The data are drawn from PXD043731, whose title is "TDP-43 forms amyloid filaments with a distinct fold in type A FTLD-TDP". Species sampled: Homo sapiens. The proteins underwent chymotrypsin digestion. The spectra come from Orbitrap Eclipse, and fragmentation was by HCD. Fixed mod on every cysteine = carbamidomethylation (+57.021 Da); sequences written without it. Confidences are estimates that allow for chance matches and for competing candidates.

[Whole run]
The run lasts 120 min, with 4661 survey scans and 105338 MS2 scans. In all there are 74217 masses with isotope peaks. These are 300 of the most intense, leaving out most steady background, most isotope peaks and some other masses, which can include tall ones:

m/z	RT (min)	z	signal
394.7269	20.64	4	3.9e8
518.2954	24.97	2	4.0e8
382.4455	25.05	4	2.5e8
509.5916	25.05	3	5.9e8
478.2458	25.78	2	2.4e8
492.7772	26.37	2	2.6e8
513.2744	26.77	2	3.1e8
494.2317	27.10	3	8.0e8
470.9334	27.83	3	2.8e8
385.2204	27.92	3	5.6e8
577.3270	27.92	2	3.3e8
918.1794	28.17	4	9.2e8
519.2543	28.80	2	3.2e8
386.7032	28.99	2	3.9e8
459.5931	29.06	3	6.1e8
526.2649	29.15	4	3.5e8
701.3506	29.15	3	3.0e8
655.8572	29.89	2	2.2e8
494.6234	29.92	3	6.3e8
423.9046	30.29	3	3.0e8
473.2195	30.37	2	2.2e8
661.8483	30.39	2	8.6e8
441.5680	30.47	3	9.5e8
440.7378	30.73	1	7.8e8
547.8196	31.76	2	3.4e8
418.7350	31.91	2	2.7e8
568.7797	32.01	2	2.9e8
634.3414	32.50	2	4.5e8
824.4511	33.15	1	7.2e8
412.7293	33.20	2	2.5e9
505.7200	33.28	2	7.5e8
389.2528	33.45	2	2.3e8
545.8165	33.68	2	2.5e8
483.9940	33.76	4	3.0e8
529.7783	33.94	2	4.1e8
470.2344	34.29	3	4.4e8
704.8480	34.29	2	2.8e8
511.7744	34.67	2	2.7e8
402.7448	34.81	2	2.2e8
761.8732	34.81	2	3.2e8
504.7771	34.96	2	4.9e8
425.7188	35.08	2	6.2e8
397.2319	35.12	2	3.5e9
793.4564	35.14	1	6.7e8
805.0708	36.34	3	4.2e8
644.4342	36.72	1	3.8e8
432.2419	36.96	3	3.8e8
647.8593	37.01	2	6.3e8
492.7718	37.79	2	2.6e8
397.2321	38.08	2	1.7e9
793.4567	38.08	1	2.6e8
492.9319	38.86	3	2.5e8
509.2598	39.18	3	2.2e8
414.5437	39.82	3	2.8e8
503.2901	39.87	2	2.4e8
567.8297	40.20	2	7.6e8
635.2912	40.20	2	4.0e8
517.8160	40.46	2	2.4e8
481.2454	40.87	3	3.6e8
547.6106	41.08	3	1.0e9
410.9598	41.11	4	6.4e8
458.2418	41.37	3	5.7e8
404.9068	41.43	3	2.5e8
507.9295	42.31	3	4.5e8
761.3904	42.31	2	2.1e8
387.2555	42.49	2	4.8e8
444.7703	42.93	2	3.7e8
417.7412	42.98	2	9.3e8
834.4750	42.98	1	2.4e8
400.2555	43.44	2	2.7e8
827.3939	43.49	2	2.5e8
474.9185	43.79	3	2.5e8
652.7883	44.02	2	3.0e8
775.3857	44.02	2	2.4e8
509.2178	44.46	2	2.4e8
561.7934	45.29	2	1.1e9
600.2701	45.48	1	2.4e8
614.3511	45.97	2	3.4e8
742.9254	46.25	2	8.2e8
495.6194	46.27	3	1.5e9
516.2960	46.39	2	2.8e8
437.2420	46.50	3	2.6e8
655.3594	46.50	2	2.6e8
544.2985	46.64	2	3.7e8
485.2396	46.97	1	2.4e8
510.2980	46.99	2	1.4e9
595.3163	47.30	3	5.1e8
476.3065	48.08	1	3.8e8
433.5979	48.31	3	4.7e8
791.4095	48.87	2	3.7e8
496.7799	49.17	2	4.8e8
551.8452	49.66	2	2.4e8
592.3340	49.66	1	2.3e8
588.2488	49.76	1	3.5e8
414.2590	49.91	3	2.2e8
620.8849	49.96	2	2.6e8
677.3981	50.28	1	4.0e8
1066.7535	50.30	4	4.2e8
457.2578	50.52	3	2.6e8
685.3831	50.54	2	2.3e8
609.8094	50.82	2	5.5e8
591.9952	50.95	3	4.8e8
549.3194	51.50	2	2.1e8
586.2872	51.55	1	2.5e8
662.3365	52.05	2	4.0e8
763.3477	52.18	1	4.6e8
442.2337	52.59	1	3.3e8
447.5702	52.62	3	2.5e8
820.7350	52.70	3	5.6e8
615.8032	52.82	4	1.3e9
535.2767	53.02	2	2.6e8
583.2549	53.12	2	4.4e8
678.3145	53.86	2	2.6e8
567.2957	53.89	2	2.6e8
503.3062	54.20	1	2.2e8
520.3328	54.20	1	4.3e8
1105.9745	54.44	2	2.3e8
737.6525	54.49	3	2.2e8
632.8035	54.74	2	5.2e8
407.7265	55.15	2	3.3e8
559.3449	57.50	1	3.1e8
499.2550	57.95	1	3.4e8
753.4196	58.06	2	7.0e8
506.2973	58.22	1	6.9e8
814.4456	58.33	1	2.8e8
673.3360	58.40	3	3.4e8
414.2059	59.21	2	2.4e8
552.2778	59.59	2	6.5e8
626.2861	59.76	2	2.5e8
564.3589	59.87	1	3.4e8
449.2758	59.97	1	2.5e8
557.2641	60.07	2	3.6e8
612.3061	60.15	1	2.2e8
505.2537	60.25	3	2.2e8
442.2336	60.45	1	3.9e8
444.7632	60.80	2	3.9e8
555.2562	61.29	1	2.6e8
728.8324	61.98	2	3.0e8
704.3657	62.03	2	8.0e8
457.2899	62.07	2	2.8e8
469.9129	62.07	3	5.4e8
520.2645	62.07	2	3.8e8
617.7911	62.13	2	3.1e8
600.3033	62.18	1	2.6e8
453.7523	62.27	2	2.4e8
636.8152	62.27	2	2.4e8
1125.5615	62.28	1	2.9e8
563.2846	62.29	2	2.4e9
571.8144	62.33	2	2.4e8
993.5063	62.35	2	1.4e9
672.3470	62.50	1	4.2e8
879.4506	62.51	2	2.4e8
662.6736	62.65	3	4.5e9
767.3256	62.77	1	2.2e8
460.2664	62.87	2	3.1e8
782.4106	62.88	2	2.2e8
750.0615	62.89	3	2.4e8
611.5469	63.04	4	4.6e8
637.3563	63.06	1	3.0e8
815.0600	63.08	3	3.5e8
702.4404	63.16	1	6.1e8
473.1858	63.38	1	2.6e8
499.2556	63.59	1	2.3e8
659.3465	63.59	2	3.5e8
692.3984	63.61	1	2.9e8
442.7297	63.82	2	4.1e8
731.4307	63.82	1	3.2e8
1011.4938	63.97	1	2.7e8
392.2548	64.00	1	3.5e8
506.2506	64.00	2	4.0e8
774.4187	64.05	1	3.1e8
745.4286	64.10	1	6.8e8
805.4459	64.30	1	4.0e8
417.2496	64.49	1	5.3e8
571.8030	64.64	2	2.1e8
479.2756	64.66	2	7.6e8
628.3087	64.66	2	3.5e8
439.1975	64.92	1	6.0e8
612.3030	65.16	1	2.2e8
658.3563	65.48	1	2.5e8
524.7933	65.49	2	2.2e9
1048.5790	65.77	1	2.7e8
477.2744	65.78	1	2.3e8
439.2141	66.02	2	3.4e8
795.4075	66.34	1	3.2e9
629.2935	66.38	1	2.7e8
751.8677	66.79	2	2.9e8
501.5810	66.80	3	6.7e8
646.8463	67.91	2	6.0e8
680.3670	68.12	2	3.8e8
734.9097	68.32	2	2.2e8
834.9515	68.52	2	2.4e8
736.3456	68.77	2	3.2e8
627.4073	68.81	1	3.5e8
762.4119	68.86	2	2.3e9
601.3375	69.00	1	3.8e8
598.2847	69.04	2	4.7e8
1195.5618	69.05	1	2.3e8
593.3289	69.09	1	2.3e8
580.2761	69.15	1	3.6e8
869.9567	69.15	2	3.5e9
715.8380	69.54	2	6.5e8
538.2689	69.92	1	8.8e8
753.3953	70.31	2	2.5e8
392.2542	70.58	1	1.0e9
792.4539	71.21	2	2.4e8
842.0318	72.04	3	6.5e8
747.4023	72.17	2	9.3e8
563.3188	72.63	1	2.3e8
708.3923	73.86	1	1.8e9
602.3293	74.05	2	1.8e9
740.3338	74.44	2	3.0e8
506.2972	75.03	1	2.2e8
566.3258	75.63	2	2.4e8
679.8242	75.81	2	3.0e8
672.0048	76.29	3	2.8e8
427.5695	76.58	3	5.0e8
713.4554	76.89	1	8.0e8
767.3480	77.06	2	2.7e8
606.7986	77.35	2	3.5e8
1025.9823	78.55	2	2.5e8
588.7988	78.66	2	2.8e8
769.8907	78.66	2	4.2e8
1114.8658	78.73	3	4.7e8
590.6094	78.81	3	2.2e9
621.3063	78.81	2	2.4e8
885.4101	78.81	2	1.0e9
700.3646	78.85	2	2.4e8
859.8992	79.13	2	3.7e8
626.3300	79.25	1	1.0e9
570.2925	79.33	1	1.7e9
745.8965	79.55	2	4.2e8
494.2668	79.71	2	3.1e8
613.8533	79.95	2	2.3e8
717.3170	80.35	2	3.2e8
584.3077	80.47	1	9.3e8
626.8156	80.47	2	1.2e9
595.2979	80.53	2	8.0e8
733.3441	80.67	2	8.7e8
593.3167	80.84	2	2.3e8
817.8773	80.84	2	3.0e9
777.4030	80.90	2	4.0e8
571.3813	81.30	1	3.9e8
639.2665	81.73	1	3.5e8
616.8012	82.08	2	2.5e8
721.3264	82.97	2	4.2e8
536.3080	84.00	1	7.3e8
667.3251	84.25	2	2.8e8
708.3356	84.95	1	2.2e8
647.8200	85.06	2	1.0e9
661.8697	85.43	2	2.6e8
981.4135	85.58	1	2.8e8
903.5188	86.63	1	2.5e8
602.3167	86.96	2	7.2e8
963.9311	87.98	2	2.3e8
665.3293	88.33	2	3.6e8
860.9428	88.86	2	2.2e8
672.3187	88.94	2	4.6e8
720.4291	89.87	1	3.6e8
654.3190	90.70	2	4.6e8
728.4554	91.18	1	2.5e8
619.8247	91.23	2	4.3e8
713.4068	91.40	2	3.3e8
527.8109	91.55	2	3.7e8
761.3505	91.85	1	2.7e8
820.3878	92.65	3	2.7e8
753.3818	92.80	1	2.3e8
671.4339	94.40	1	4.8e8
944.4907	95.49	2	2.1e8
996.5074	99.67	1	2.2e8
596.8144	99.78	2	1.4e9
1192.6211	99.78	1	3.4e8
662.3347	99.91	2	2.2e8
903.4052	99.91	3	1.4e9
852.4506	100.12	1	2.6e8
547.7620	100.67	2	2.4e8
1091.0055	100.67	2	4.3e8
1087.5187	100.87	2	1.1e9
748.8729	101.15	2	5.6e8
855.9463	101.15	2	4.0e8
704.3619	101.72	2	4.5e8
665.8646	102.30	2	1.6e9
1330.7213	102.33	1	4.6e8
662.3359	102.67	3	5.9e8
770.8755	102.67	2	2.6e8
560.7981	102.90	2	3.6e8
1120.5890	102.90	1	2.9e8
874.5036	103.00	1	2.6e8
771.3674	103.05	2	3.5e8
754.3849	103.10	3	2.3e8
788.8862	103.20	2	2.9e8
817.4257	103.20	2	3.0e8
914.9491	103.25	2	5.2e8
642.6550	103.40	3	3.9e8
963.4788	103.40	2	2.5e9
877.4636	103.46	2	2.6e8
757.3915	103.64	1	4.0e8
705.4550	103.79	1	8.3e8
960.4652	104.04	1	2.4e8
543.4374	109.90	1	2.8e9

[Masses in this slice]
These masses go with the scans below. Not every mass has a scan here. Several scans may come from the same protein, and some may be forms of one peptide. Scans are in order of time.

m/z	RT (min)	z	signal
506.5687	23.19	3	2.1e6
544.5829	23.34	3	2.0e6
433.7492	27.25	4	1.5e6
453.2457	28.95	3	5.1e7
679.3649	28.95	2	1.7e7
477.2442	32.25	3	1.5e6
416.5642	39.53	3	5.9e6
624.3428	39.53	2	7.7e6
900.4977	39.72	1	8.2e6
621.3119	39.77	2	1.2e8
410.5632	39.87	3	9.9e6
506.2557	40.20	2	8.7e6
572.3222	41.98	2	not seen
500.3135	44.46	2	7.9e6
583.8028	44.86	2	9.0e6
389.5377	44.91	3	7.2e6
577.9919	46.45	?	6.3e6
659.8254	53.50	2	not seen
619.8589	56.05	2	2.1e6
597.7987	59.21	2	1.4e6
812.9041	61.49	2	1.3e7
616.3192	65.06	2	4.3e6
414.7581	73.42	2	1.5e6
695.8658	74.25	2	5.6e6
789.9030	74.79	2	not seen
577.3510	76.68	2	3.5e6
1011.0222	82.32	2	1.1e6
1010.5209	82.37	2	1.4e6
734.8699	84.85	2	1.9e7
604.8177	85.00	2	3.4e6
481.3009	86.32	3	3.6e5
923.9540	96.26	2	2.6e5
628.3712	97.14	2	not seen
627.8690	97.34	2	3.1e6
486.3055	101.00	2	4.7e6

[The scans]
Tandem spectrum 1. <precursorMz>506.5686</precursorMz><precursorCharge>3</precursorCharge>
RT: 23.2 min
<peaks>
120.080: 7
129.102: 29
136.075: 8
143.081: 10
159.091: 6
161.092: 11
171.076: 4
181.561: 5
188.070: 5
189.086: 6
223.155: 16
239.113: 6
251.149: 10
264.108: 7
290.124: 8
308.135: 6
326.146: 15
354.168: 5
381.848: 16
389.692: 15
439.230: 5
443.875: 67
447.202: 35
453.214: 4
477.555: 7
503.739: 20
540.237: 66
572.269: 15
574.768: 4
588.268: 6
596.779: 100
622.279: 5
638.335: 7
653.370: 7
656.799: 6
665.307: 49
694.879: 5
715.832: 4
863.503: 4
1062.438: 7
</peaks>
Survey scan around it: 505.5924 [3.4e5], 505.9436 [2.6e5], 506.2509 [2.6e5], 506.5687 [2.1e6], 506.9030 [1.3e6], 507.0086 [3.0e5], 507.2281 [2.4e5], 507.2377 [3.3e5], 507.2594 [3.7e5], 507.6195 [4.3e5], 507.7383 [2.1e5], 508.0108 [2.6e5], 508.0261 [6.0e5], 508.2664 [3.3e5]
Fragment assignments:
622.28  y4
389.69  y5++
447.20  y6++
540.24  y8++
596.78  y9++
665.31  y10++
443.88  y10+++
715.83  y11++
477.56  y11+++
189.09  b2
326.15  b3
439.23  b4
1062.44  y8-NH3
588.27  y9-NH3++
656.80  y10-NH3++
171.08  b2-H2O
308.14  b3-H2O
161.09  a2
223.16  internal-HI-CO
239.11  internal-TH
251.15  internal-HI
159.09  immonium W
Putative peptide: STHIGEDRCRTW, 99%
From: LETM1 domain-containing protein 1 (LETMD1, Q6P1Q0)

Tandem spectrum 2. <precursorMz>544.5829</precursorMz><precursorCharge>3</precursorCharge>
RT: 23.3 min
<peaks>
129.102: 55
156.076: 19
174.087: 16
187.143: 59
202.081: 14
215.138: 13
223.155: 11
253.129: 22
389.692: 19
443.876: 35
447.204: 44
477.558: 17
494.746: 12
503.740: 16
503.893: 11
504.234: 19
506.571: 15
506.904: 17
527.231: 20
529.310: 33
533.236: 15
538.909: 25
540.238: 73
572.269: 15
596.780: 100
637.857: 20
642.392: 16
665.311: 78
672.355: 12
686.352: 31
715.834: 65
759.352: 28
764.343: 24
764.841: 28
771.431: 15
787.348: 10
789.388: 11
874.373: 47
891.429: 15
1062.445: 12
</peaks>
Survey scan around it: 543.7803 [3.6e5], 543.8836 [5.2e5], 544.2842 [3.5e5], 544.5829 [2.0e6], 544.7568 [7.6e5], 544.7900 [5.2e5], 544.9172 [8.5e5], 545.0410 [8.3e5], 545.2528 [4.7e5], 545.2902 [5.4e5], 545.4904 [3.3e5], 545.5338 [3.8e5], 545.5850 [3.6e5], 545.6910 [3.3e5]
Against scan 1, this peptide measures about 114.04 Da heavier. The peaks in common include that scan's y5++, y6++, y8++, y9++, y10++, y10+++, y11++ and y11+++.
Fragment assignments:
389.69  y5++
447.20  y6++
540.24  y8++
596.78  y9++
665.31  y10++
443.88  y10+++
715.83  y11++
477.56  y11+++
759.35  y12++
506.57  y12+++
202.08  b2
1062.45  y8-NH3
174.09  a2
538.91  p-NH3+++
506.90  y12+++ 13C
Putative peptide: NSTHIGEDRCRTW, 99%
From: LETM1 domain-containing protein 1 (LETMD1, Q6P1Q0)

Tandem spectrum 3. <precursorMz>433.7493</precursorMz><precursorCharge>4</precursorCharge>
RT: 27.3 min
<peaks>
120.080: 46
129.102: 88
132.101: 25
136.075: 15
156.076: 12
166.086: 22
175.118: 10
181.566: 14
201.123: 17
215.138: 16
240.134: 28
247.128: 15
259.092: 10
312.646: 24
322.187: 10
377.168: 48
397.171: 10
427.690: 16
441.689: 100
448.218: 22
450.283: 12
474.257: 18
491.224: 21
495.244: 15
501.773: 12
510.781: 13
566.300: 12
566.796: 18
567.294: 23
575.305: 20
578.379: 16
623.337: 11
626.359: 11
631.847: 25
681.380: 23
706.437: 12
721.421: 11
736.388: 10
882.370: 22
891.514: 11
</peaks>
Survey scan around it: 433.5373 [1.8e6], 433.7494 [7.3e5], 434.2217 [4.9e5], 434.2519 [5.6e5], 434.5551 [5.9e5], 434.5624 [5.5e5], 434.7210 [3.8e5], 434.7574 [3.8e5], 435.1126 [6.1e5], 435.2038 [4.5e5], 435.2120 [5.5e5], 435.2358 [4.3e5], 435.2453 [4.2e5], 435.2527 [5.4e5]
Fragment assignments:
166.09  y1
322.19  y2
450.28  y3
578.38  y4
706.44  y5
891.51  y7
510.78  y8++
575.31  y9++
631.85  y10++
681.38  y11++
501.77  y8-H2O++
566.30  y9-H2O++
566.80  y9-NH3++
623.34  y10-NH3++
215.14  a2
120.08  immonium F
567.29  y9-NH3++ 13C
Putative peptide: LEKVLEENAQKKRF, 99%
From: Vam6/Vps39-like protein (VPS39, Q96JC1)

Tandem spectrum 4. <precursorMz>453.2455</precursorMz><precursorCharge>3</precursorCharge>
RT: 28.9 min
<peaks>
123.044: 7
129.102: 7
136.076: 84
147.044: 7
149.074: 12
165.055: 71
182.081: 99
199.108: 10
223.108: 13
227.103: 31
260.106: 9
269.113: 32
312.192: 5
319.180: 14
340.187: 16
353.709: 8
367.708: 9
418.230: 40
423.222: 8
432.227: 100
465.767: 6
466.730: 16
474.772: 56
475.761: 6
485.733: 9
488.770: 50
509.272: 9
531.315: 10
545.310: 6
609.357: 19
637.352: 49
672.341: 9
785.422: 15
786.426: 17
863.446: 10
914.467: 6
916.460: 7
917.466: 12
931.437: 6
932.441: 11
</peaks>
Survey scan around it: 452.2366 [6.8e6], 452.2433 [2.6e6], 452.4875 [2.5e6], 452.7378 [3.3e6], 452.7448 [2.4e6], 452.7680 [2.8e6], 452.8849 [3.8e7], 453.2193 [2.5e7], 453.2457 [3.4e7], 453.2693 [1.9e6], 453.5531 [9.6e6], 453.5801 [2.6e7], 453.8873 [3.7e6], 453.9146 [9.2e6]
Fragment assignments:
182.08  y1
269.11  y2
637.35  b5
319.18  b5++
367.71  b6++
863.45  b7
432.23  b7++
488.77  b8++
545.31  b9++
423.22  b7-H2O++
609.36  a5
199.11  internal-PE-CO
227.10  internal-PE
340.19  internal-PEI
136.08  immonium Y
Putative peptide: RKQSHPEIISY, 99%
From: LETM1 domain-containing protein 1 (LETMD1, Q6P1Q0)

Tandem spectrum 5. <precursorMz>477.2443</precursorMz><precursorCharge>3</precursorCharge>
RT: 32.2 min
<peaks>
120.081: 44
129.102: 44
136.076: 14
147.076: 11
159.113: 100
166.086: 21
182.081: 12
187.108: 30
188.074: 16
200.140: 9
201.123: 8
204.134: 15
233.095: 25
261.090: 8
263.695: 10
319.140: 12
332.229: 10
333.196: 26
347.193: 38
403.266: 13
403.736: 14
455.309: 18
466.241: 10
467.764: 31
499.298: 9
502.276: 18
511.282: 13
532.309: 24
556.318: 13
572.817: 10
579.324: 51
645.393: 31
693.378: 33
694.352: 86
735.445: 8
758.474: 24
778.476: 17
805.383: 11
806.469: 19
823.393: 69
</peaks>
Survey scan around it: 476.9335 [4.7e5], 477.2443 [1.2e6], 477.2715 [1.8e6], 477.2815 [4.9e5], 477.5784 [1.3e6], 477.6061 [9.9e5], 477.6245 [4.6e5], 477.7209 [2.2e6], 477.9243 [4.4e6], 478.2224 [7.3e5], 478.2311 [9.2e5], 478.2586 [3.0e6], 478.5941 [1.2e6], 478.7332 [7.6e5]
Fragment assignments:
166.09  y1
499.30  b4
556.32  b5
693.38  b6
347.19  b6++
806.47  b7
403.74  b7++
467.76  b8++
511.28  b9++
502.28  b9-H2O++
120.08  immonium F
Putative peptide: RTIQGHLQSENF, 99%
From: U2 snRNP-associated SURP motif-containing protein (U2SURP, O15042)
Probable co-eluting peptide: MEDLRQY, charge 2, m/z 477.72; its peaks: y1 182.08, b2 261.09, y3 466.24, y4 579.32, y5 694.35, y6 823.39

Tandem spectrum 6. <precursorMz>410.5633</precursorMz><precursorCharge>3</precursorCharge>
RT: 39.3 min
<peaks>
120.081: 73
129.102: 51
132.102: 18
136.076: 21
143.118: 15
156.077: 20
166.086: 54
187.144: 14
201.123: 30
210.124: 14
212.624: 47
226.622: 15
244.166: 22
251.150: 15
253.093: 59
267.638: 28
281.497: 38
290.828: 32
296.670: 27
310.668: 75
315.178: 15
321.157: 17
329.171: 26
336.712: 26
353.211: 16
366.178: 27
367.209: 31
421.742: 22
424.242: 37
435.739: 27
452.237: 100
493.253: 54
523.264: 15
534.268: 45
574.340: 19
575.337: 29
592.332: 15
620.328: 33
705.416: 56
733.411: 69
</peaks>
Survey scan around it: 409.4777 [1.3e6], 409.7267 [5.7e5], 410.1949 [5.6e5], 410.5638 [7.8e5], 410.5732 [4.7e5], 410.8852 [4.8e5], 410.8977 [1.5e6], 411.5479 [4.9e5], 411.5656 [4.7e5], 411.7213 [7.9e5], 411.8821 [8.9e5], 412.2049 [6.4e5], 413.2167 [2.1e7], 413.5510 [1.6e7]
Fragment assignments:
132.10  y1
315.18  b3
452.24  b4
226.62  b4++
620.33  b6
310.67  b6++
733.41  b7
367.21  b7++
435.74  b8++
493.25  b9++
424.24  a4
592.33  a6
705.42  a7
366.18  internal-IHD
534.27  internal-PAIHD
Putative peptide: RGTHPAIHDIL, 99%
From: LETM1 domain-containing protein 1 (LETMD1, Q6P1Q0)

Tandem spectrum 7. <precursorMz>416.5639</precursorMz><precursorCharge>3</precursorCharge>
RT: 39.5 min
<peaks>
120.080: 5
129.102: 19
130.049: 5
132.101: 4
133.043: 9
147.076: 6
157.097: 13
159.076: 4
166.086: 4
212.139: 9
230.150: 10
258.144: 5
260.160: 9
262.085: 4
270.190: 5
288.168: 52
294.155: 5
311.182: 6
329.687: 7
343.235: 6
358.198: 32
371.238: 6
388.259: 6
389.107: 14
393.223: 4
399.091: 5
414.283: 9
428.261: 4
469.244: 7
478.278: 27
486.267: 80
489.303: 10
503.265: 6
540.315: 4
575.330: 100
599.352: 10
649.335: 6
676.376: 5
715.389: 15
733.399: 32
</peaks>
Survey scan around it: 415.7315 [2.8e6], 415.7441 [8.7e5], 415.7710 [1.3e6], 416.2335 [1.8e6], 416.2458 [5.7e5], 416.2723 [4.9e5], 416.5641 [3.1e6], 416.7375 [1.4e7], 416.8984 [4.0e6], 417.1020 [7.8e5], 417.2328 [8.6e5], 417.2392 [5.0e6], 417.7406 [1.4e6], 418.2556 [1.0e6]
Fragment assignments:
147.08  y1
260.16  y2
388.26  y3
489.30  y4
649.34  y5
270.19  b2
371.24  b3
486.27  b4
599.35  b5
130.05  y1-NH3
469.24  b4-NH3
343.24  internal-TKI
503.27  internal-LCTK
133.04  immonium C(cam)
Putative peptide: RLTDLCTKIQ, 99%
From: LETM1 domain-containing protein 1 (LETMD1, Q6P1Q0)

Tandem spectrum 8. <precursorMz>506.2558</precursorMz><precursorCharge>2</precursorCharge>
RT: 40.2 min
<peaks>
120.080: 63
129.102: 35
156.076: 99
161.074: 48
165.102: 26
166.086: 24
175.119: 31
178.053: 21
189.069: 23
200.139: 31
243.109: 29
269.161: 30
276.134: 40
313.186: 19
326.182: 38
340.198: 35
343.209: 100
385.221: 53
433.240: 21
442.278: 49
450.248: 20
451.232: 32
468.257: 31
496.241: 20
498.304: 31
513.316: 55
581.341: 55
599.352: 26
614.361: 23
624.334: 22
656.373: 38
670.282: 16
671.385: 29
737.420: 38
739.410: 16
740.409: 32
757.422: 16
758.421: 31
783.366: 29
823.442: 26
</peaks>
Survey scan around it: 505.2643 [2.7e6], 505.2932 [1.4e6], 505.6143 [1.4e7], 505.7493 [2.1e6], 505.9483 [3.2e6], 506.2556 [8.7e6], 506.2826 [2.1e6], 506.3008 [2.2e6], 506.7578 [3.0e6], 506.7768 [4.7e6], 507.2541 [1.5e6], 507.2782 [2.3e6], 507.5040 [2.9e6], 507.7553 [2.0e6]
Fragment assignments:
156.08  y1
269.16  y2
340.20  y3
468.26  y4
581.34  y5
823.44  y7
189.07  b2
450.25  y4-H2O
451.23  y4-NH3
161.07  a2
313.19  internal-LQA
Putative peptide: GMNQLQALH, 99%
From: LETM1 domain-containing protein 1 (LETMD1, Q6P1Q0)

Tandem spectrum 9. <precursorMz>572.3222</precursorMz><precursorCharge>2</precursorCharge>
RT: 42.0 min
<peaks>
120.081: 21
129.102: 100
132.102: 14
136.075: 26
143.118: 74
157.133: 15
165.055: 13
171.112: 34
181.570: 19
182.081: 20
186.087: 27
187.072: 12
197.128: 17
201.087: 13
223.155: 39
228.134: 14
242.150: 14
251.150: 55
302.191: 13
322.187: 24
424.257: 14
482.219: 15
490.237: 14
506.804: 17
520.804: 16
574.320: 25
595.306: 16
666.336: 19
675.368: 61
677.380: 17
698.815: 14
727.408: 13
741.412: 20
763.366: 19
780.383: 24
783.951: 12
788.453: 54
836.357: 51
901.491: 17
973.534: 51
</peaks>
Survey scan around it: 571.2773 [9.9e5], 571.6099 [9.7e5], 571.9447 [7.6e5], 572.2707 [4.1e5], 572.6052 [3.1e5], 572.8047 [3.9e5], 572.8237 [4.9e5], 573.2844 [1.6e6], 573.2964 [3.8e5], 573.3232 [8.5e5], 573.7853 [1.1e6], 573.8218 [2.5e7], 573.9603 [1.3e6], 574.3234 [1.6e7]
Fragment assignments:
574.32  y5
675.37  y6
788.45  y7
973.53  y9
171.11  b2
228.13  b3
129.10  y1-H2O
143.12  a2
Putative peptide: GIGQLTAQEVK, 85% or GIANITALKDQ, 15%
The fragments do not clearly separate these candidates.
From: LETM1 domain-containing protein 1 (LETMD1, Q6P1Q0)

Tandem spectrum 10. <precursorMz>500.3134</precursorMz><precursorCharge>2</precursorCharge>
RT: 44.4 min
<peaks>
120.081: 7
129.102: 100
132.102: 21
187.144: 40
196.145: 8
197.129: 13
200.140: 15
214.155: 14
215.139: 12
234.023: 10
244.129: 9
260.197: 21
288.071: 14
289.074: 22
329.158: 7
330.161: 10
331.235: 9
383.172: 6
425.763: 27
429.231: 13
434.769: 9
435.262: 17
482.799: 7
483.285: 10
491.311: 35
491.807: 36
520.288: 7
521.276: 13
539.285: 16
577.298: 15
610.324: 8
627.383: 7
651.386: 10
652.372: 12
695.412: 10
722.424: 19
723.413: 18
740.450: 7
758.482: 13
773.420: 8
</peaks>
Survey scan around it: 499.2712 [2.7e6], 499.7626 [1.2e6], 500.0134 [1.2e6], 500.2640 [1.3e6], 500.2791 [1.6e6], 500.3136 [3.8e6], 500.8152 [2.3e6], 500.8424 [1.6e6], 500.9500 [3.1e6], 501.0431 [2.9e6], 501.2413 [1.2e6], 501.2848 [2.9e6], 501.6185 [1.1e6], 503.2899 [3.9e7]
Fragment assignments:
132.10  y1
260.20  y2
331.24  y3
758.48  y7
434.77  b8++
539.29  b5-NH3
651.39  b6-H2O
652.37  b6-NH3
722.42  b7-H2O
723.41  b7-NH3
425.76  b8-H2O++
214.16  a2
491.31  p-H2O++
491.81  p-NH3++
Putative peptide: QLDKALAKL, 99%
From: LETM1 domain-containing protein 1 (LETMD1, Q6P1Q0)

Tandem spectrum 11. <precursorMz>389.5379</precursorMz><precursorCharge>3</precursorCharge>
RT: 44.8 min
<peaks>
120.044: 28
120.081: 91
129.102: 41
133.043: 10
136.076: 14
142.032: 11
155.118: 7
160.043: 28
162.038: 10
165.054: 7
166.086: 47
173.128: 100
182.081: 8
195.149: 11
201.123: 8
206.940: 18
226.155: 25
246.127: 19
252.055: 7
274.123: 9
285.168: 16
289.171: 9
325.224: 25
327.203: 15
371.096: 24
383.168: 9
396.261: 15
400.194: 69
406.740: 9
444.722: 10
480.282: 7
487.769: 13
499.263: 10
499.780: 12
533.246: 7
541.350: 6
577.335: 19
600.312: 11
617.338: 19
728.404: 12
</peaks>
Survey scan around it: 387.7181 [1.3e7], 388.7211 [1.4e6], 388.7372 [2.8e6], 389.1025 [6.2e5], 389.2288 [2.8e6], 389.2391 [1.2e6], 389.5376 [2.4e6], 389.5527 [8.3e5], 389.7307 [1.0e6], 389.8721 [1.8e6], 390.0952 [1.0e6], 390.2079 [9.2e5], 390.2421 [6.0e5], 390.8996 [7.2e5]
Fragment assignments:
166.09  y1
285.17  b2
400.19  b3
499.26  b4
600.31  b5
728.40  b6
444.72  b7++
383.17  b3-NH3
120.08  immonium F
133.04  immonium C(cam)
Putative peptide: RQDVTKCLF, 99%
From: LETM1 domain-containing protein 1 (LETMD1, Q6P1Q0)

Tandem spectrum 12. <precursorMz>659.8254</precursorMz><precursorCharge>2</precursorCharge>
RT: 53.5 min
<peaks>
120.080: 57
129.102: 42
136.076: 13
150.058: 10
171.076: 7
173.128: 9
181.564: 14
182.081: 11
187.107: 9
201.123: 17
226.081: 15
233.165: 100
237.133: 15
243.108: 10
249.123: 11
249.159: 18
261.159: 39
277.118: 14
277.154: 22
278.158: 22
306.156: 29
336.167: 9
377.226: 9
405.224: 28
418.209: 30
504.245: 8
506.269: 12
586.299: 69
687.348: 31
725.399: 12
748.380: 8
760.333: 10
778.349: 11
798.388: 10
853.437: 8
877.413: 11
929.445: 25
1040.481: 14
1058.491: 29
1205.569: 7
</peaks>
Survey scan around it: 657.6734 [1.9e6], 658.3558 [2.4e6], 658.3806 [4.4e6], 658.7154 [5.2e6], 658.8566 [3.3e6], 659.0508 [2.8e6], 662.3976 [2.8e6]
Fragment assignments:
182.08  y1
418.21  y3
586.30  y5
687.35  y6
929.45  y8
1058.49  y9
1205.57  y10
261.16  b2
504.25  b4
1040.48  y9-H2O
233.17  a2
237.13  internal-HV
243.11  internal-NQ
249.12  internal-FE-CO
277.12  internal-FE
306.16  internal-PAH
405.22  internal-PAHV
120.08  immonium F
136.08  immonium Y
Putative peptide: LFENQTPAHVY, 99%
From: U2 snRNP-associated SURP motif-containing protein (U2SURP, O15042)

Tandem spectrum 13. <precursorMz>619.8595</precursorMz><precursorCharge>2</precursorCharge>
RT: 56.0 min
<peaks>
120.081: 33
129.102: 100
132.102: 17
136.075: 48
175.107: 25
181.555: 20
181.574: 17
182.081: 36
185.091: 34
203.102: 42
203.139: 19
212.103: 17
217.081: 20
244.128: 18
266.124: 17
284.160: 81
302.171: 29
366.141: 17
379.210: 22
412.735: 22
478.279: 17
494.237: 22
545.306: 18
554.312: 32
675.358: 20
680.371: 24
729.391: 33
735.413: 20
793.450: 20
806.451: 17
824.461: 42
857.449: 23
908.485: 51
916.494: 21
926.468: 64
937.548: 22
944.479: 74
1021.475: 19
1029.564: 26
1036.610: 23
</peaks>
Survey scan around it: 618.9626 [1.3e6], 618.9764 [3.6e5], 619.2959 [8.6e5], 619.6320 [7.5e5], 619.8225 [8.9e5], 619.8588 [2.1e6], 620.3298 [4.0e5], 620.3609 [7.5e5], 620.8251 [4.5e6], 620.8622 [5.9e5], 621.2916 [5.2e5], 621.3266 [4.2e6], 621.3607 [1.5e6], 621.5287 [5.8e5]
Fragment assignments:
132.10  y1
203.14  y2
824.46  y7
412.74  y7++
937.55  y8
1036.61  y9
203.10  b2
302.17  b3
680.37  b6
793.45  b7
908.49  b8
554.31  b10++
806.45  y7-H2O
185.09  b2-H2O
284.16  b3-H2O
545.31  b10-H2O++
175.11  a2
244.13  internal-DK
266.12  internal-HQ
379.21  internal-IHQ
478.28  internal-VIHQ
494.24  internal-HQLD
Putative peptide: TTVIHQLDKAL, 99%
From: LETM1 domain-containing protein 1 (LETMD1, Q6P1Q0)

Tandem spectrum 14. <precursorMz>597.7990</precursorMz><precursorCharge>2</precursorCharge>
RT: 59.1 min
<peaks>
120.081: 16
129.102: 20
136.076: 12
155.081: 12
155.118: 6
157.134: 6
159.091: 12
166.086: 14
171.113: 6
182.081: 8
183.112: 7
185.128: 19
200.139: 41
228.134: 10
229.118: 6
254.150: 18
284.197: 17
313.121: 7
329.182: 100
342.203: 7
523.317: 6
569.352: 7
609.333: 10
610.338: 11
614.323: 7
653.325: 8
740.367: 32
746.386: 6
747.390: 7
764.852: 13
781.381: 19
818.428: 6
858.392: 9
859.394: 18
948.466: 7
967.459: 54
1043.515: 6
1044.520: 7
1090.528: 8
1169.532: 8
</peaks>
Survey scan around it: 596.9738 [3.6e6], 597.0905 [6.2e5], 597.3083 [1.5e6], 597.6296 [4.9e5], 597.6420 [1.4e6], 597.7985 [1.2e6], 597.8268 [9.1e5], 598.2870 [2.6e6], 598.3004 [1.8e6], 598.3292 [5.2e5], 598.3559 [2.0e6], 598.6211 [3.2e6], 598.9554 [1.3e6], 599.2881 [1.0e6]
Fragment assignments:
182.08  y1
653.33  y5
781.38  y6
967.46  y7
228.13  b2
200.14  a2
136.08  immonium Y
159.09  immonium W
Putative peptide: NIWQERSVY, 99%
From: Regulation of nuclear pre-mRNA domain-containing protein 1B (RPRD1B, Q9NQG5)

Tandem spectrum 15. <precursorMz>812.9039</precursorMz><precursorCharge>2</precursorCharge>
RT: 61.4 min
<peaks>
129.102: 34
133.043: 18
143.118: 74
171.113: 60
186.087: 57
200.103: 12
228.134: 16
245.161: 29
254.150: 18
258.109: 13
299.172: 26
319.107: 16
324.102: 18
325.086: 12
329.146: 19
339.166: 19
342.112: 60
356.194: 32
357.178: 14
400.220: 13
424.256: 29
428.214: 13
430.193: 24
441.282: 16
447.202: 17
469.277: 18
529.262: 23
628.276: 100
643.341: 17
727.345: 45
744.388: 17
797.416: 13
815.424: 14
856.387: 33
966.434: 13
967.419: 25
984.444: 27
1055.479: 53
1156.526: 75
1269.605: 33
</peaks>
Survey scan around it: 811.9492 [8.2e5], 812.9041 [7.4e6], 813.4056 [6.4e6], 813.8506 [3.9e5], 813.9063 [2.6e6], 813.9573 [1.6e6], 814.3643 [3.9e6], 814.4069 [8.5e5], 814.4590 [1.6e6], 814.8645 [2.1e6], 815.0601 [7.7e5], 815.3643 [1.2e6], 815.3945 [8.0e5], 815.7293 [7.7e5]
Against scan 9, this peptide measures about 481.16 Da heavier. The peaks in common include that scan's b2 and b3. Shifted by that mass: scan 9's y5 to 1055.48 (y9 here), y6 to 1156.53 (y10 here), y7 to 1269.61 (y11 here).
Fragment assignments:
342.11  y2
628.28  y5
727.35  y6
856.39  y7
984.44  y8
1055.48  y9
1156.53  y10
1269.61  y11
171.11  b2
228.13  b3
356.19  b4
469.28  b5
324.10  y2-H2O
966.43  y8-H2O
967.42  y8-NH3
339.17  b4-NH3
143.12  a2
441.28  a5
186.09  internal-GQ
200.10  internal-AQ
258.11  internal-QE
299.17  internal-IGQ
319.11  internal-SAC
329.15  internal-AQE
357.18  internal-QEV
400.22  internal-GQLT
428.21  internal-AQEV
430.19  internal-TAQE
447.20  internal-KSAC
133.04  immonium C(cam)
Putative peptide: GIGQLTAQEVKSACY, 99%
From: LETM1 domain-containing protein 1 (LETMD1, Q6P1Q0)

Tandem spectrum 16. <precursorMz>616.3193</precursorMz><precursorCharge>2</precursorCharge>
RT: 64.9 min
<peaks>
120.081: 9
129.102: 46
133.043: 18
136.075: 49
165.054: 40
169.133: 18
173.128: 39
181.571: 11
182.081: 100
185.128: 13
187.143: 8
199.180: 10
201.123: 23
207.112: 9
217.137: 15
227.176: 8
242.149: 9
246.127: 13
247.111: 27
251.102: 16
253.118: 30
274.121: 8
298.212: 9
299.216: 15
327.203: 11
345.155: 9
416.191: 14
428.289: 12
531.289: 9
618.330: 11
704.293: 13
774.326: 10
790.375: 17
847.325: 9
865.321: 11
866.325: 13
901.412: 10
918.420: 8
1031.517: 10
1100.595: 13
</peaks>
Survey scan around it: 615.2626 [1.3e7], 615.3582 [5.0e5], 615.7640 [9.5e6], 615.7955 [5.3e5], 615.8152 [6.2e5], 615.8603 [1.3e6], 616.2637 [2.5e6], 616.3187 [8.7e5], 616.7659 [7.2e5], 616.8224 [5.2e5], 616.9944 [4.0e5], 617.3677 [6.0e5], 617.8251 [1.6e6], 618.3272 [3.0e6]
Fragment assignments:
531.29  y4
618.33  y5
790.38  y7
918.42  y8
1031.52  y9
201.12  b2
901.41  y8-NH3
173.13  a2
Putative peptide: SILQGDSPTKW, 99%
From: U2 snRNP-associated SURP motif-containing protein (U2SURP, O15042)

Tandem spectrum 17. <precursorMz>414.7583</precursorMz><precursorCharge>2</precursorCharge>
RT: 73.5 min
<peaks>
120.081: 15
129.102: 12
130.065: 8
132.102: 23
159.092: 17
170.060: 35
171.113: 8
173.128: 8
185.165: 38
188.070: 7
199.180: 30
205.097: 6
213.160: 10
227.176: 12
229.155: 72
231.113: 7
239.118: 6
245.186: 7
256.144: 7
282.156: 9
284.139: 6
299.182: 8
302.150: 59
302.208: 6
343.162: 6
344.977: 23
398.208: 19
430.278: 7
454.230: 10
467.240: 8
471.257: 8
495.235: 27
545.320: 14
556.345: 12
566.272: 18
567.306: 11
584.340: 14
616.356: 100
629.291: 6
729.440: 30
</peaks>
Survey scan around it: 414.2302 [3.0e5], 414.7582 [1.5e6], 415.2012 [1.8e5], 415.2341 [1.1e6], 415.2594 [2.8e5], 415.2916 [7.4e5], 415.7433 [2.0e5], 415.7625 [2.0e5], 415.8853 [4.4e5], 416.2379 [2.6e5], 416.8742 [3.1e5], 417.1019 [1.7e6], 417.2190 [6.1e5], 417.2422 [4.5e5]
Fragment assignments:
205.10  y1
545.32  y4
616.36  y5
729.44  y6
213.16  b2
185.17  a2
299.18  internal-AAR
159.09  immonium W
Putative peptide: VLAARLW, 99%
From: Leucine-rich repeat LGI family member 4 (LGI4, Q8N135)

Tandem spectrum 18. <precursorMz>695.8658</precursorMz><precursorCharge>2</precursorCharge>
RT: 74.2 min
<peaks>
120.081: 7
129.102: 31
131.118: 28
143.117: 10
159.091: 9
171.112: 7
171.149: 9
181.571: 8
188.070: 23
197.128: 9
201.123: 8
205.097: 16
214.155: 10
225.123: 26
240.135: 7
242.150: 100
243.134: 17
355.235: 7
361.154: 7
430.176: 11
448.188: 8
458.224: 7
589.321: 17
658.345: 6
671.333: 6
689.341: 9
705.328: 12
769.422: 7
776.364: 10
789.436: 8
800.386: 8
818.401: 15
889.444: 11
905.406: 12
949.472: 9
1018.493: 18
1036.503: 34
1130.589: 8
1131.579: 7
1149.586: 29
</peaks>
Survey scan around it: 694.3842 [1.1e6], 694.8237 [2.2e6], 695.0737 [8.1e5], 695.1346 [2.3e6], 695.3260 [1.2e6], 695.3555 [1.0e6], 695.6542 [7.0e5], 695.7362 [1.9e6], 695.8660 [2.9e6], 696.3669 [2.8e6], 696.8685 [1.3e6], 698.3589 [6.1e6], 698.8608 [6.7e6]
Fragment assignments:
589.32  y5
789.44  y7
949.47  y8
1036.50  y9
1149.59  y10
242.15  b2
355.24  b3
1130.59  b10
243.13  y2-H2O
1018.49  y9-H2O
1131.58  y10-H2O
225.12  b2-NH3
214.16  a2
201.12  internal-IS
361.15  internal-ISC
448.19  internal-ISCS
458.22  internal-KEAE
Putative peptide: LQISCSLKEAEL, 99%
From: LETM1 domain-containing protein 1 (LETMD1, Q6P1Q0)

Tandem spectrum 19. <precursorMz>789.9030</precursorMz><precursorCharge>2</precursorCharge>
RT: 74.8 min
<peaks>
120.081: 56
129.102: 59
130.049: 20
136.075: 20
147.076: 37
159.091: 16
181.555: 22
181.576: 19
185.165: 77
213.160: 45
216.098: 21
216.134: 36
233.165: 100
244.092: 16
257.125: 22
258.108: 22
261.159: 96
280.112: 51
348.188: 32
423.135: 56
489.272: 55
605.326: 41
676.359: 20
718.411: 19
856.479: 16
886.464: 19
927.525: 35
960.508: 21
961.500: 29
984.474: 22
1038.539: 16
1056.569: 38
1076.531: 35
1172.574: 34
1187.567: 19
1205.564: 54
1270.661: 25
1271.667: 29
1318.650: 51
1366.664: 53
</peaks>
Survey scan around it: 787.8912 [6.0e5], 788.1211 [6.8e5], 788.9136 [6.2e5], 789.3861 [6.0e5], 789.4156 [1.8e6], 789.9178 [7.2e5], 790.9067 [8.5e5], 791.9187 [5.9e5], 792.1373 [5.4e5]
Fragment assignments:
348.19  y3
605.33  y6
718.41  y7
961.50  y9
1076.53  y10
1205.56  y11
261.16  b2
1318.65  b12
1187.57  y11-H2O
233.17  a2
120.08  immonium F
Putative peptide: LFIEDNEIGSISKN, 99%
From: Leucine-rich repeat LGI family member 4 (LGI4, Q8N135)

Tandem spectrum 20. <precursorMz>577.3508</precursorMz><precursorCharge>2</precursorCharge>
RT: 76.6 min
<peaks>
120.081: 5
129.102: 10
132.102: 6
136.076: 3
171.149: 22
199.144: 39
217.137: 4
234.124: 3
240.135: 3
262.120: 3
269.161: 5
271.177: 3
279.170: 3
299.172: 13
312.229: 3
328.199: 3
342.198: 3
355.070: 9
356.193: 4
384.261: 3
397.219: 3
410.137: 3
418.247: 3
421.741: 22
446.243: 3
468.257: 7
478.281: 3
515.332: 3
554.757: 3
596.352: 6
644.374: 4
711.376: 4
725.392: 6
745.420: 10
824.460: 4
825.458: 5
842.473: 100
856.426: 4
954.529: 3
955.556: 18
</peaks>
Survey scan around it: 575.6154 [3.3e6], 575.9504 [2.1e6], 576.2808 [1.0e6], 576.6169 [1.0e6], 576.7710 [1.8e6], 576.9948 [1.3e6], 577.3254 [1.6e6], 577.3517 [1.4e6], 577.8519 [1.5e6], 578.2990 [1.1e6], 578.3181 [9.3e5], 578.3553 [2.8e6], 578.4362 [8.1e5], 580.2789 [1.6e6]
Fragment assignments:
132.10  y1
515.33  y4
644.37  y5
745.42  y6
842.47  y7
421.74  y7++
955.56  y8
478.28  y8++
199.14  b2
312.23  b3
824.46  y7-H2O
171.15  a2
711.38  internal-PTERNL
Putative peptide: VVIPTERNLL, 99%
From: U2 snRNP-associated SURP motif-containing protein (U2SURP, O15042)

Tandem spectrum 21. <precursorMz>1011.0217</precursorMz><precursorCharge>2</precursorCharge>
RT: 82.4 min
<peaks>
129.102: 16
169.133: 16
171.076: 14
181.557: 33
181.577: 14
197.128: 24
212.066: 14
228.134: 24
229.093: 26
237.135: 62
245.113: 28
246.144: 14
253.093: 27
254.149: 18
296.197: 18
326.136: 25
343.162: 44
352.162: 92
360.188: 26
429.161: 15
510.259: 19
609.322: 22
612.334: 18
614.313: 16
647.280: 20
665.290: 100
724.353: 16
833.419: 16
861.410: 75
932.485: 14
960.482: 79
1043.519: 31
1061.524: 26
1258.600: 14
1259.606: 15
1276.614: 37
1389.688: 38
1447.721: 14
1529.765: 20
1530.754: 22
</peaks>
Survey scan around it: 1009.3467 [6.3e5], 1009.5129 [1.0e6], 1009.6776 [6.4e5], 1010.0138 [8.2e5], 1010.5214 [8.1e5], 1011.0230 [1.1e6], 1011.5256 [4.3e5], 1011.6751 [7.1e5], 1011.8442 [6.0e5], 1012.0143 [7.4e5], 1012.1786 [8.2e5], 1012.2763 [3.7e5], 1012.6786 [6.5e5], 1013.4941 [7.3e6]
Fragment assignments:
246.14  y2
360.19  y3
237.14  b2
352.16  b3
665.29  b6
861.41  b8
960.48  b9
1061.52  b10
1276.61  b12
1389.69  b13
228.13  y2-H2O
343.16  y3-NH3
614.31  y6-NH3
647.28  b6-H2O
1043.52  b10-H2O
1258.60  b12-H2O
1259.61  b12-NH3
1529.77  b15-H2O
1530.75  b15-NH3
833.42  a8
932.49  a9
169.13  internal-PV-CO
197.13  internal-PV
229.09  internal-NN
253.09  internal-HD
296.20  internal-PVV
429.16  internal-DPSE
510.26  internal-PSEPV
609.32  internal-PSEPVV
612.33  internal-PVVTSQ
Putative peptide: VHDPSEPVVTSQLGTINNL via the M+1 peak, 99%
From: 5'-AMP-activated protein kinase subunit beta-2 (PRKAB2, O43741)

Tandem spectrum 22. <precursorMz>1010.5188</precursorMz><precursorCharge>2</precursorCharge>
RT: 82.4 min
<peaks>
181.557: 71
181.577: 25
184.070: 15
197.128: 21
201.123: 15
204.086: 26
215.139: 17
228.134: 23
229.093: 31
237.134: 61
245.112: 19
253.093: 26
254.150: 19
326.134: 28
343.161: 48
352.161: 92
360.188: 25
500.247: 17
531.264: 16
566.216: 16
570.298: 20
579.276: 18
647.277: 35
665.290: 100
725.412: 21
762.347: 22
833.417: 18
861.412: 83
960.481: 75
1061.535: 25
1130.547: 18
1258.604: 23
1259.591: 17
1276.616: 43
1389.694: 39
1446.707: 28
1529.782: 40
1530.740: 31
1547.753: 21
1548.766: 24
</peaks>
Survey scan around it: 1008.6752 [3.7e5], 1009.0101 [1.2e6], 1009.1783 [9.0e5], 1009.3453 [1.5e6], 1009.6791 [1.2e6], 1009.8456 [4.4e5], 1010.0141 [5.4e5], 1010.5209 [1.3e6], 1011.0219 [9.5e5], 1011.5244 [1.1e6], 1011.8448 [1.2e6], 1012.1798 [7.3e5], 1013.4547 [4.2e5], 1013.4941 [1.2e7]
Fragment assignments:
360.19  y3
237.13  b2
352.16  b3
665.29  b6
762.35  b7
861.41  b8
960.48  b9
1061.54  b10
531.26  b10++
1276.62  b12
1389.69  b13
1446.71  b14
1547.75  b15
228.13  y2-H2O
343.16  y3-NH3
647.28  b6-H2O
1130.55  b11-H2O
1258.60  b12-H2O
1259.59  b12-NH3
1529.78  b15-H2O
1530.74  b15-NH3
833.42  a8
197.13  internal-PV
201.12  internal-VT
215.14  internal-TI
229.09  internal-NN
253.09  internal-HD
1548.77  b15 13C
Putative peptide: VHDPSEPVVTSQLGTINNL, 99%
From: 5'-AMP-activated protein kinase subunit beta-2 (PRKAB2, O43741)

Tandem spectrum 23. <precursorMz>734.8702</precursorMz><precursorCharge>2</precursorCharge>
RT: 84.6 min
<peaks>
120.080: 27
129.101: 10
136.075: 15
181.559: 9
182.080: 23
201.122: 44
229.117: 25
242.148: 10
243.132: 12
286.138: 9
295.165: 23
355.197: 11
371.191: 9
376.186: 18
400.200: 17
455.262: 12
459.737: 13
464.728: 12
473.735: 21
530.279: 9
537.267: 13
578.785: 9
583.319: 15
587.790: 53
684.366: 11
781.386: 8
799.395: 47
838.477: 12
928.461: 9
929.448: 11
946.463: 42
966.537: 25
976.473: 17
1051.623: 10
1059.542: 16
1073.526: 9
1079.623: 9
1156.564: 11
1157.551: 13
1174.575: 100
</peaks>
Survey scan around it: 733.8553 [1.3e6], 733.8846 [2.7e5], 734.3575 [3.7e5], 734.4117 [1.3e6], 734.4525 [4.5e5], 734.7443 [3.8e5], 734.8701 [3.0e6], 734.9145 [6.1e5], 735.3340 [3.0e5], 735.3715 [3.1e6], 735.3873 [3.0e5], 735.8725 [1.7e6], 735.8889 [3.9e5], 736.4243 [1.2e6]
Fragment assignments:
182.08  y1
295.17  y2
455.26  b4
583.32  b5
684.37  b6
799.40  b7
400.20  b7++
946.46  b8
473.74  b8++
1059.54  b9
530.28  b9++
1174.58  b10
587.79  b10++
781.39  b7-H2O
464.73  b8-H2O++
1156.56  b10-H2O
1157.55  b10-NH3
578.79  b10-H2O++
201.12  internal-LD-CO
229.12  internal-LD
376.19  internal-DFL
120.08  immonium F
136.08  immonium Y
Putative peptide: TPKQQTDFLDIY, 99%
From: LETM1 domain-containing protein 1 (LETMD1, Q6P1Q0)

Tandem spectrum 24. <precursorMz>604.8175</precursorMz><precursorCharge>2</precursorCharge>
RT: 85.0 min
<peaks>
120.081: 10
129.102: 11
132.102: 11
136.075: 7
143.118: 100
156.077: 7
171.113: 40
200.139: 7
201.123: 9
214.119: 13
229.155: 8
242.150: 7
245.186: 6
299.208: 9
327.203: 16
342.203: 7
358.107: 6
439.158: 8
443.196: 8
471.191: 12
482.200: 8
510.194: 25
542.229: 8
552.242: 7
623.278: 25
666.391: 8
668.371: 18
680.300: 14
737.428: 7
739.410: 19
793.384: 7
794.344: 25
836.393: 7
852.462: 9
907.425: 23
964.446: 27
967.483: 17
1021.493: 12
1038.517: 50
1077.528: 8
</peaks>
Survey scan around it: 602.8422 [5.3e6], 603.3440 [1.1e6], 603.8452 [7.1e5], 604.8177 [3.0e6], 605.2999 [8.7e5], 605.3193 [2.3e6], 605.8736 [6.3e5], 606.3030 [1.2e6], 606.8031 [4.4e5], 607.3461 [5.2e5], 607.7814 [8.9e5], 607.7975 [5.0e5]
Fragment assignments:
132.10  y1
245.19  y2
666.39  y6
737.43  y7
852.46  y8
967.48  y9
1038.52  y10
171.11  b2
242.15  b3
680.30  b7
793.38  b8
964.45  b10
1077.53  b11
342.20  y3-NH3
1021.49  y10-NH3
143.12  a2
439.16  internal-DDAH
Putative peptide: GIADDAHIGNLL, 99%
From: Protein C-mannosyl-transferase DPY19L1 (DPY19L1, Q2PZI1)

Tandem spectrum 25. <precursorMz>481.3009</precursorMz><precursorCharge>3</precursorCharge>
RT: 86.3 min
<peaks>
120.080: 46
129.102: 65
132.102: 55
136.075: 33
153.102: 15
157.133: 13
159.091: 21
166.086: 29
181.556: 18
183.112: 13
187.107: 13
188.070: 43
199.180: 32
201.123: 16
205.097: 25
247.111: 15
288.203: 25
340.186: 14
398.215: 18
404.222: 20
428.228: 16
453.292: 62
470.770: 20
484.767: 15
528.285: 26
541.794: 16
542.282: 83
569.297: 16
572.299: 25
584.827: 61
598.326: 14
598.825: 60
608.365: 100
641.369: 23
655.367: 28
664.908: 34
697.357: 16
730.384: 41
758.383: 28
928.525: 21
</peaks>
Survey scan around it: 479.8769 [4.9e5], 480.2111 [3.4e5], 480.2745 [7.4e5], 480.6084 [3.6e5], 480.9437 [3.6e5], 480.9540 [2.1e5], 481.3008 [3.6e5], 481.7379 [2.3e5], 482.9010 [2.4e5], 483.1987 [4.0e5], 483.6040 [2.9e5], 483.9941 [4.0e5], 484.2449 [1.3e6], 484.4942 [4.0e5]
Fragment assignments:
288.20  y2
340.19  y5++
608.37  y10++
664.91  y11++
199.18  a2
136.08  immonium Y
Putative peptide: IIAVLPRYVEIR, 40%
From: Vam6/Vps39-like protein (VPS39, Q96JC1), if the peptide is right

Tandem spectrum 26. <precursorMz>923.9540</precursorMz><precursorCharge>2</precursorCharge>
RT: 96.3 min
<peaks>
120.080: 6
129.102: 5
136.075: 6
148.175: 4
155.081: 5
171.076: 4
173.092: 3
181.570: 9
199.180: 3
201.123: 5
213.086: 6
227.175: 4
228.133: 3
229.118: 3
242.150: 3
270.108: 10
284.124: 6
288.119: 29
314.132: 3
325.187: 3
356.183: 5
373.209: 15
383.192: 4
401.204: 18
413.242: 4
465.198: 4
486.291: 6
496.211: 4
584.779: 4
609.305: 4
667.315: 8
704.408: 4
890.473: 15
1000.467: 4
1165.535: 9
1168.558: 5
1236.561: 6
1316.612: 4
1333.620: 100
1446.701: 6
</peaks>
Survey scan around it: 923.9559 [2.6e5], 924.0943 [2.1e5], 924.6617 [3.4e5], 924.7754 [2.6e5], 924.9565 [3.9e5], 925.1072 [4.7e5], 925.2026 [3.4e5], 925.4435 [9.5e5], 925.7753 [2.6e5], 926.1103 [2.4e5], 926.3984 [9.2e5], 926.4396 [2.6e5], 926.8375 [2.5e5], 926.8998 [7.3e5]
Fragment assignments:
704.41  y6
890.47  y8
1165.54  y10
1236.56  y11
1333.62  y12
667.32  y12++
1446.70  y13
173.09  b2
288.12  b3
401.20  b4
155.08  b2-H2O
270.11  b3-H2O
383.19  b4-H2O
373.21  a4
199.18  internal-LL-CO
201.12  internal-DL-CO
227.18  internal-LL
229.12  internal-DL
120.08  immonium F
Putative peptide: ATDLLPACDGERPTLAF, 99%
From: Glutamate decarboxylase 2 (GAD2, Q05329)

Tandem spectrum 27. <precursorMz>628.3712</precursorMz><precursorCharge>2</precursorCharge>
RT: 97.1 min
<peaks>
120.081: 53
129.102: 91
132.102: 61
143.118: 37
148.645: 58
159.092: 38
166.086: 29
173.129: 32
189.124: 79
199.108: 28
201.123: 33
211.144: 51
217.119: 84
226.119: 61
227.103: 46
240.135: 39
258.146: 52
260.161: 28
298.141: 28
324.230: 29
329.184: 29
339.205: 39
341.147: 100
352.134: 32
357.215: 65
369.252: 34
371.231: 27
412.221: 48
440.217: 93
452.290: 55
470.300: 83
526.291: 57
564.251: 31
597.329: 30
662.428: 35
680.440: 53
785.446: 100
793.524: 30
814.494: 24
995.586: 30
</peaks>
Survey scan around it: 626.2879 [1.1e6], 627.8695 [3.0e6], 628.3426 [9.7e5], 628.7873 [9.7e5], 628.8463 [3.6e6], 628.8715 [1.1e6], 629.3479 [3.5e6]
Fragment assignments:
132.10  y1
189.12  y2
260.16  y3
785.45  y8
258.15  b2
357.22  b3
470.30  b4
680.44  b6
793.52  b7
995.59  b9
240.14  b2-H2O
339.21  b3-H2O
452.29  b4-H2O
662.43  b6-H2O
324.23  internal-IPL
526.29  internal-PLISD
597.33  internal-PLISDA
Putative peptide: EKVIPLISDAGL via the M+1 peak, 99%
From: LETM1 domain-containing protein 1 (LETMD1, Q6P1Q0)

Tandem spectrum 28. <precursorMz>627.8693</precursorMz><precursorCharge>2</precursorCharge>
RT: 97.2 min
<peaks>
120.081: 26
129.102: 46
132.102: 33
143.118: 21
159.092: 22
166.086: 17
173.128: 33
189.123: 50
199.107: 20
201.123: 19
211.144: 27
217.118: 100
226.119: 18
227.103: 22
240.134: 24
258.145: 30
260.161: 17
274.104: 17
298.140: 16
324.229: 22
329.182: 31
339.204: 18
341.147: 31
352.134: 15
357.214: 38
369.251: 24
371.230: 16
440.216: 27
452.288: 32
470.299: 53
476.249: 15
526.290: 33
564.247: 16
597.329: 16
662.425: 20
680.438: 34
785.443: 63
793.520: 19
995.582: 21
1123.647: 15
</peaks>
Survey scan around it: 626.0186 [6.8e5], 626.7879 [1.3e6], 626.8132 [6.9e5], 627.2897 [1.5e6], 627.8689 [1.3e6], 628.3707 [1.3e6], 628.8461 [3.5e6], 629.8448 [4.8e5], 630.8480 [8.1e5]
Fragment assignments:
132.10  y1
189.12  y2
260.16  y3
785.44  y8
258.15  b2
357.21  b3
470.30  b4
680.44  b6
793.52  b7
995.58  b9
1123.65  b11
240.13  b2-H2O
339.20  b3-H2O
452.29  b4-H2O
662.43  b6-H2O
173.13  internal-IS-CO
201.12  internal-IS
211.14  internal-IP
274.10  internal-SDA
324.23  internal-IPL
526.29  internal-PLISD
597.33  internal-PLISDA
Putative peptide: EKVIPLISDAGL, 99%
From: LETM1 domain-containing protein 1 (LETMD1, Q6P1Q0)

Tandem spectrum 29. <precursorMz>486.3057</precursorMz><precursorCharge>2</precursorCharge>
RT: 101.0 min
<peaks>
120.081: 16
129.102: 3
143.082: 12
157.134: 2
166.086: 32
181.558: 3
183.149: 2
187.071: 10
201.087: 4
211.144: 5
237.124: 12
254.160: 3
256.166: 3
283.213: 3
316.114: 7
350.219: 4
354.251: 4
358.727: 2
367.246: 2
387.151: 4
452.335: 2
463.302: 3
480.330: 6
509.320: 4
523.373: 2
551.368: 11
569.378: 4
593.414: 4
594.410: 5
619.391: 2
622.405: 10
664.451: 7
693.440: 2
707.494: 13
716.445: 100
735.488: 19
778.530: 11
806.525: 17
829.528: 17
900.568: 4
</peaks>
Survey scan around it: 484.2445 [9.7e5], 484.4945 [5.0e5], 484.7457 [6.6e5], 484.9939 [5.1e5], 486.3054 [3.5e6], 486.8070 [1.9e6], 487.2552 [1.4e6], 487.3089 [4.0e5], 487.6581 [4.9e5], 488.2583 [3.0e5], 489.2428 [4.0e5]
Fragment assignments:
166.09  y1
237.12  y2
619.39  y5
716.45  y6
358.73  y6++
829.53  y7
900.57  y8
143.08  b2
256.17  b3
509.32  b5
622.41  b6
735.49  b7
806.53  b8
594.41  a6
707.49  a7
778.53  a8
183.15  internal-LP-CO
211.14  internal-LP
254.16  internal-PR
367.25  internal-LPR
480.33  internal-LPRL
551.37  internal-PRLIA
120.08  immonium F
Putative peptide: AALPRLIAF, 99%
From: Glutamate decarboxylase 2 (GAD2, Q05329)

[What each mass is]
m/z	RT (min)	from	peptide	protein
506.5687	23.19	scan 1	STHIGEDRCRTW	LETMD1
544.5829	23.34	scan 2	NSTHIGEDRCRTW	LETMD1
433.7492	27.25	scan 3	LEKVLEENAQKKRF	VPS39
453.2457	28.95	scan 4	RKQSHPEIISY	LETMD1
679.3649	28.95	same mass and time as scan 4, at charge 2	RKQSHPEIISY	LETMD1
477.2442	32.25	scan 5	RTIQGHLQSENF	U2SURP
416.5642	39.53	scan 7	RLTDLCTKIQ	LETMD1
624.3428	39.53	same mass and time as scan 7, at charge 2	RLTDLCTKIQ	LETMD1
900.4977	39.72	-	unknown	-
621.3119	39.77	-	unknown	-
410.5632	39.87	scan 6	RGTHPAIHDIL	LETMD1
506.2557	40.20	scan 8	GMNQLQALH	LETMD1
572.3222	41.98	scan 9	GIGQLTAQEVK	LETMD1
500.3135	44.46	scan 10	QLDKALAKL	LETMD1
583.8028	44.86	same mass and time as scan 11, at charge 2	RQDVTKCLF	LETMD1
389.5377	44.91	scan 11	RQDVTKCLF	LETMD1
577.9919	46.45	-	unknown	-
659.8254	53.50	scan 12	LFENQTPAHVY	U2SURP
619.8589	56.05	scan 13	TTVIHQLDKAL	LETMD1
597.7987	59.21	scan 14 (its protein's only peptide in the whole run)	NIWQERSVY	RPRD1B (rests on one peptide)
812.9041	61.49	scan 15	GIGQLTAQEVKSACY	LETMD1
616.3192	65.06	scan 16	SILQGDSPTKW	U2SURP
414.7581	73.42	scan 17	VLAARLW	LGI4
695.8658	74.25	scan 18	LQISCSLKEAEL	LETMD1
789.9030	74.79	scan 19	LFIEDNEIGSISKN	LGI4
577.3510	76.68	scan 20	VVIPTERNLL	U2SURP
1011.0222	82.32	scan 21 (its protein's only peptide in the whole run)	VHDPSEPVVTSQLGTINNL via the M+1 peak	PRKAB2 (rests on one peptide)
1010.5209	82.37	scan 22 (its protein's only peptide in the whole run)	VHDPSEPVVTSQLGTINNL	PRKAB2 (rests on one peptide)
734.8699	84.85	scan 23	TPKQQTDFLDIY	LETMD1
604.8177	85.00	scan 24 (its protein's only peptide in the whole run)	GIADDAHIGNLL	DPY19L1 (rests on one peptide)
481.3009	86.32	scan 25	IIAVLPRYVEIR (only a guess)	VPS39, if the peptide is right
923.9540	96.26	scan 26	ATDLLPACDGERPTLAF	GAD2
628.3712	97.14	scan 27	EKVIPLISDAGL via the M+1 peak	LETMD1
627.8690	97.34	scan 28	EKVIPLISDAGL	LETMD1
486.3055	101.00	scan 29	AALPRLIAF	GAD2

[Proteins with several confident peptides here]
- Scans 1, 2, 4, 6, 7, 8, 9, 10, 11, 13, 15, 18, 23, 27 and 28: 14 peptides of LETM1 domain-containing protein 1 (LETMD1, Q6P1Q0). These scans cover residues 132-140, 172-183, 187-197, 199-210, 213-233, 245-253, 280-308, 313-325 and 330-341 of its 360 residues.
- Scans 5, 12, 16 and 20: 4 peptides of U2 snRNP-associated SURP motif-containing protein (U2SURP, O15042). These scans cover residues 419-428, 462-472, 479-489 and 635-646 of its 1029 residues.
- Scans 17 and 19: 2 peptides of Leucine-rich repeat LGI family member 4 (LGI4, Q8N135). These scans cover residues 105-118 and 282-288 of its 537 residues.
- Scans 26 and 29: 2 peptides of Glutamate decarboxylase 2 (GAD2, Q05329). These scans cover residues 94-110 and 268-276 of its 585 residues.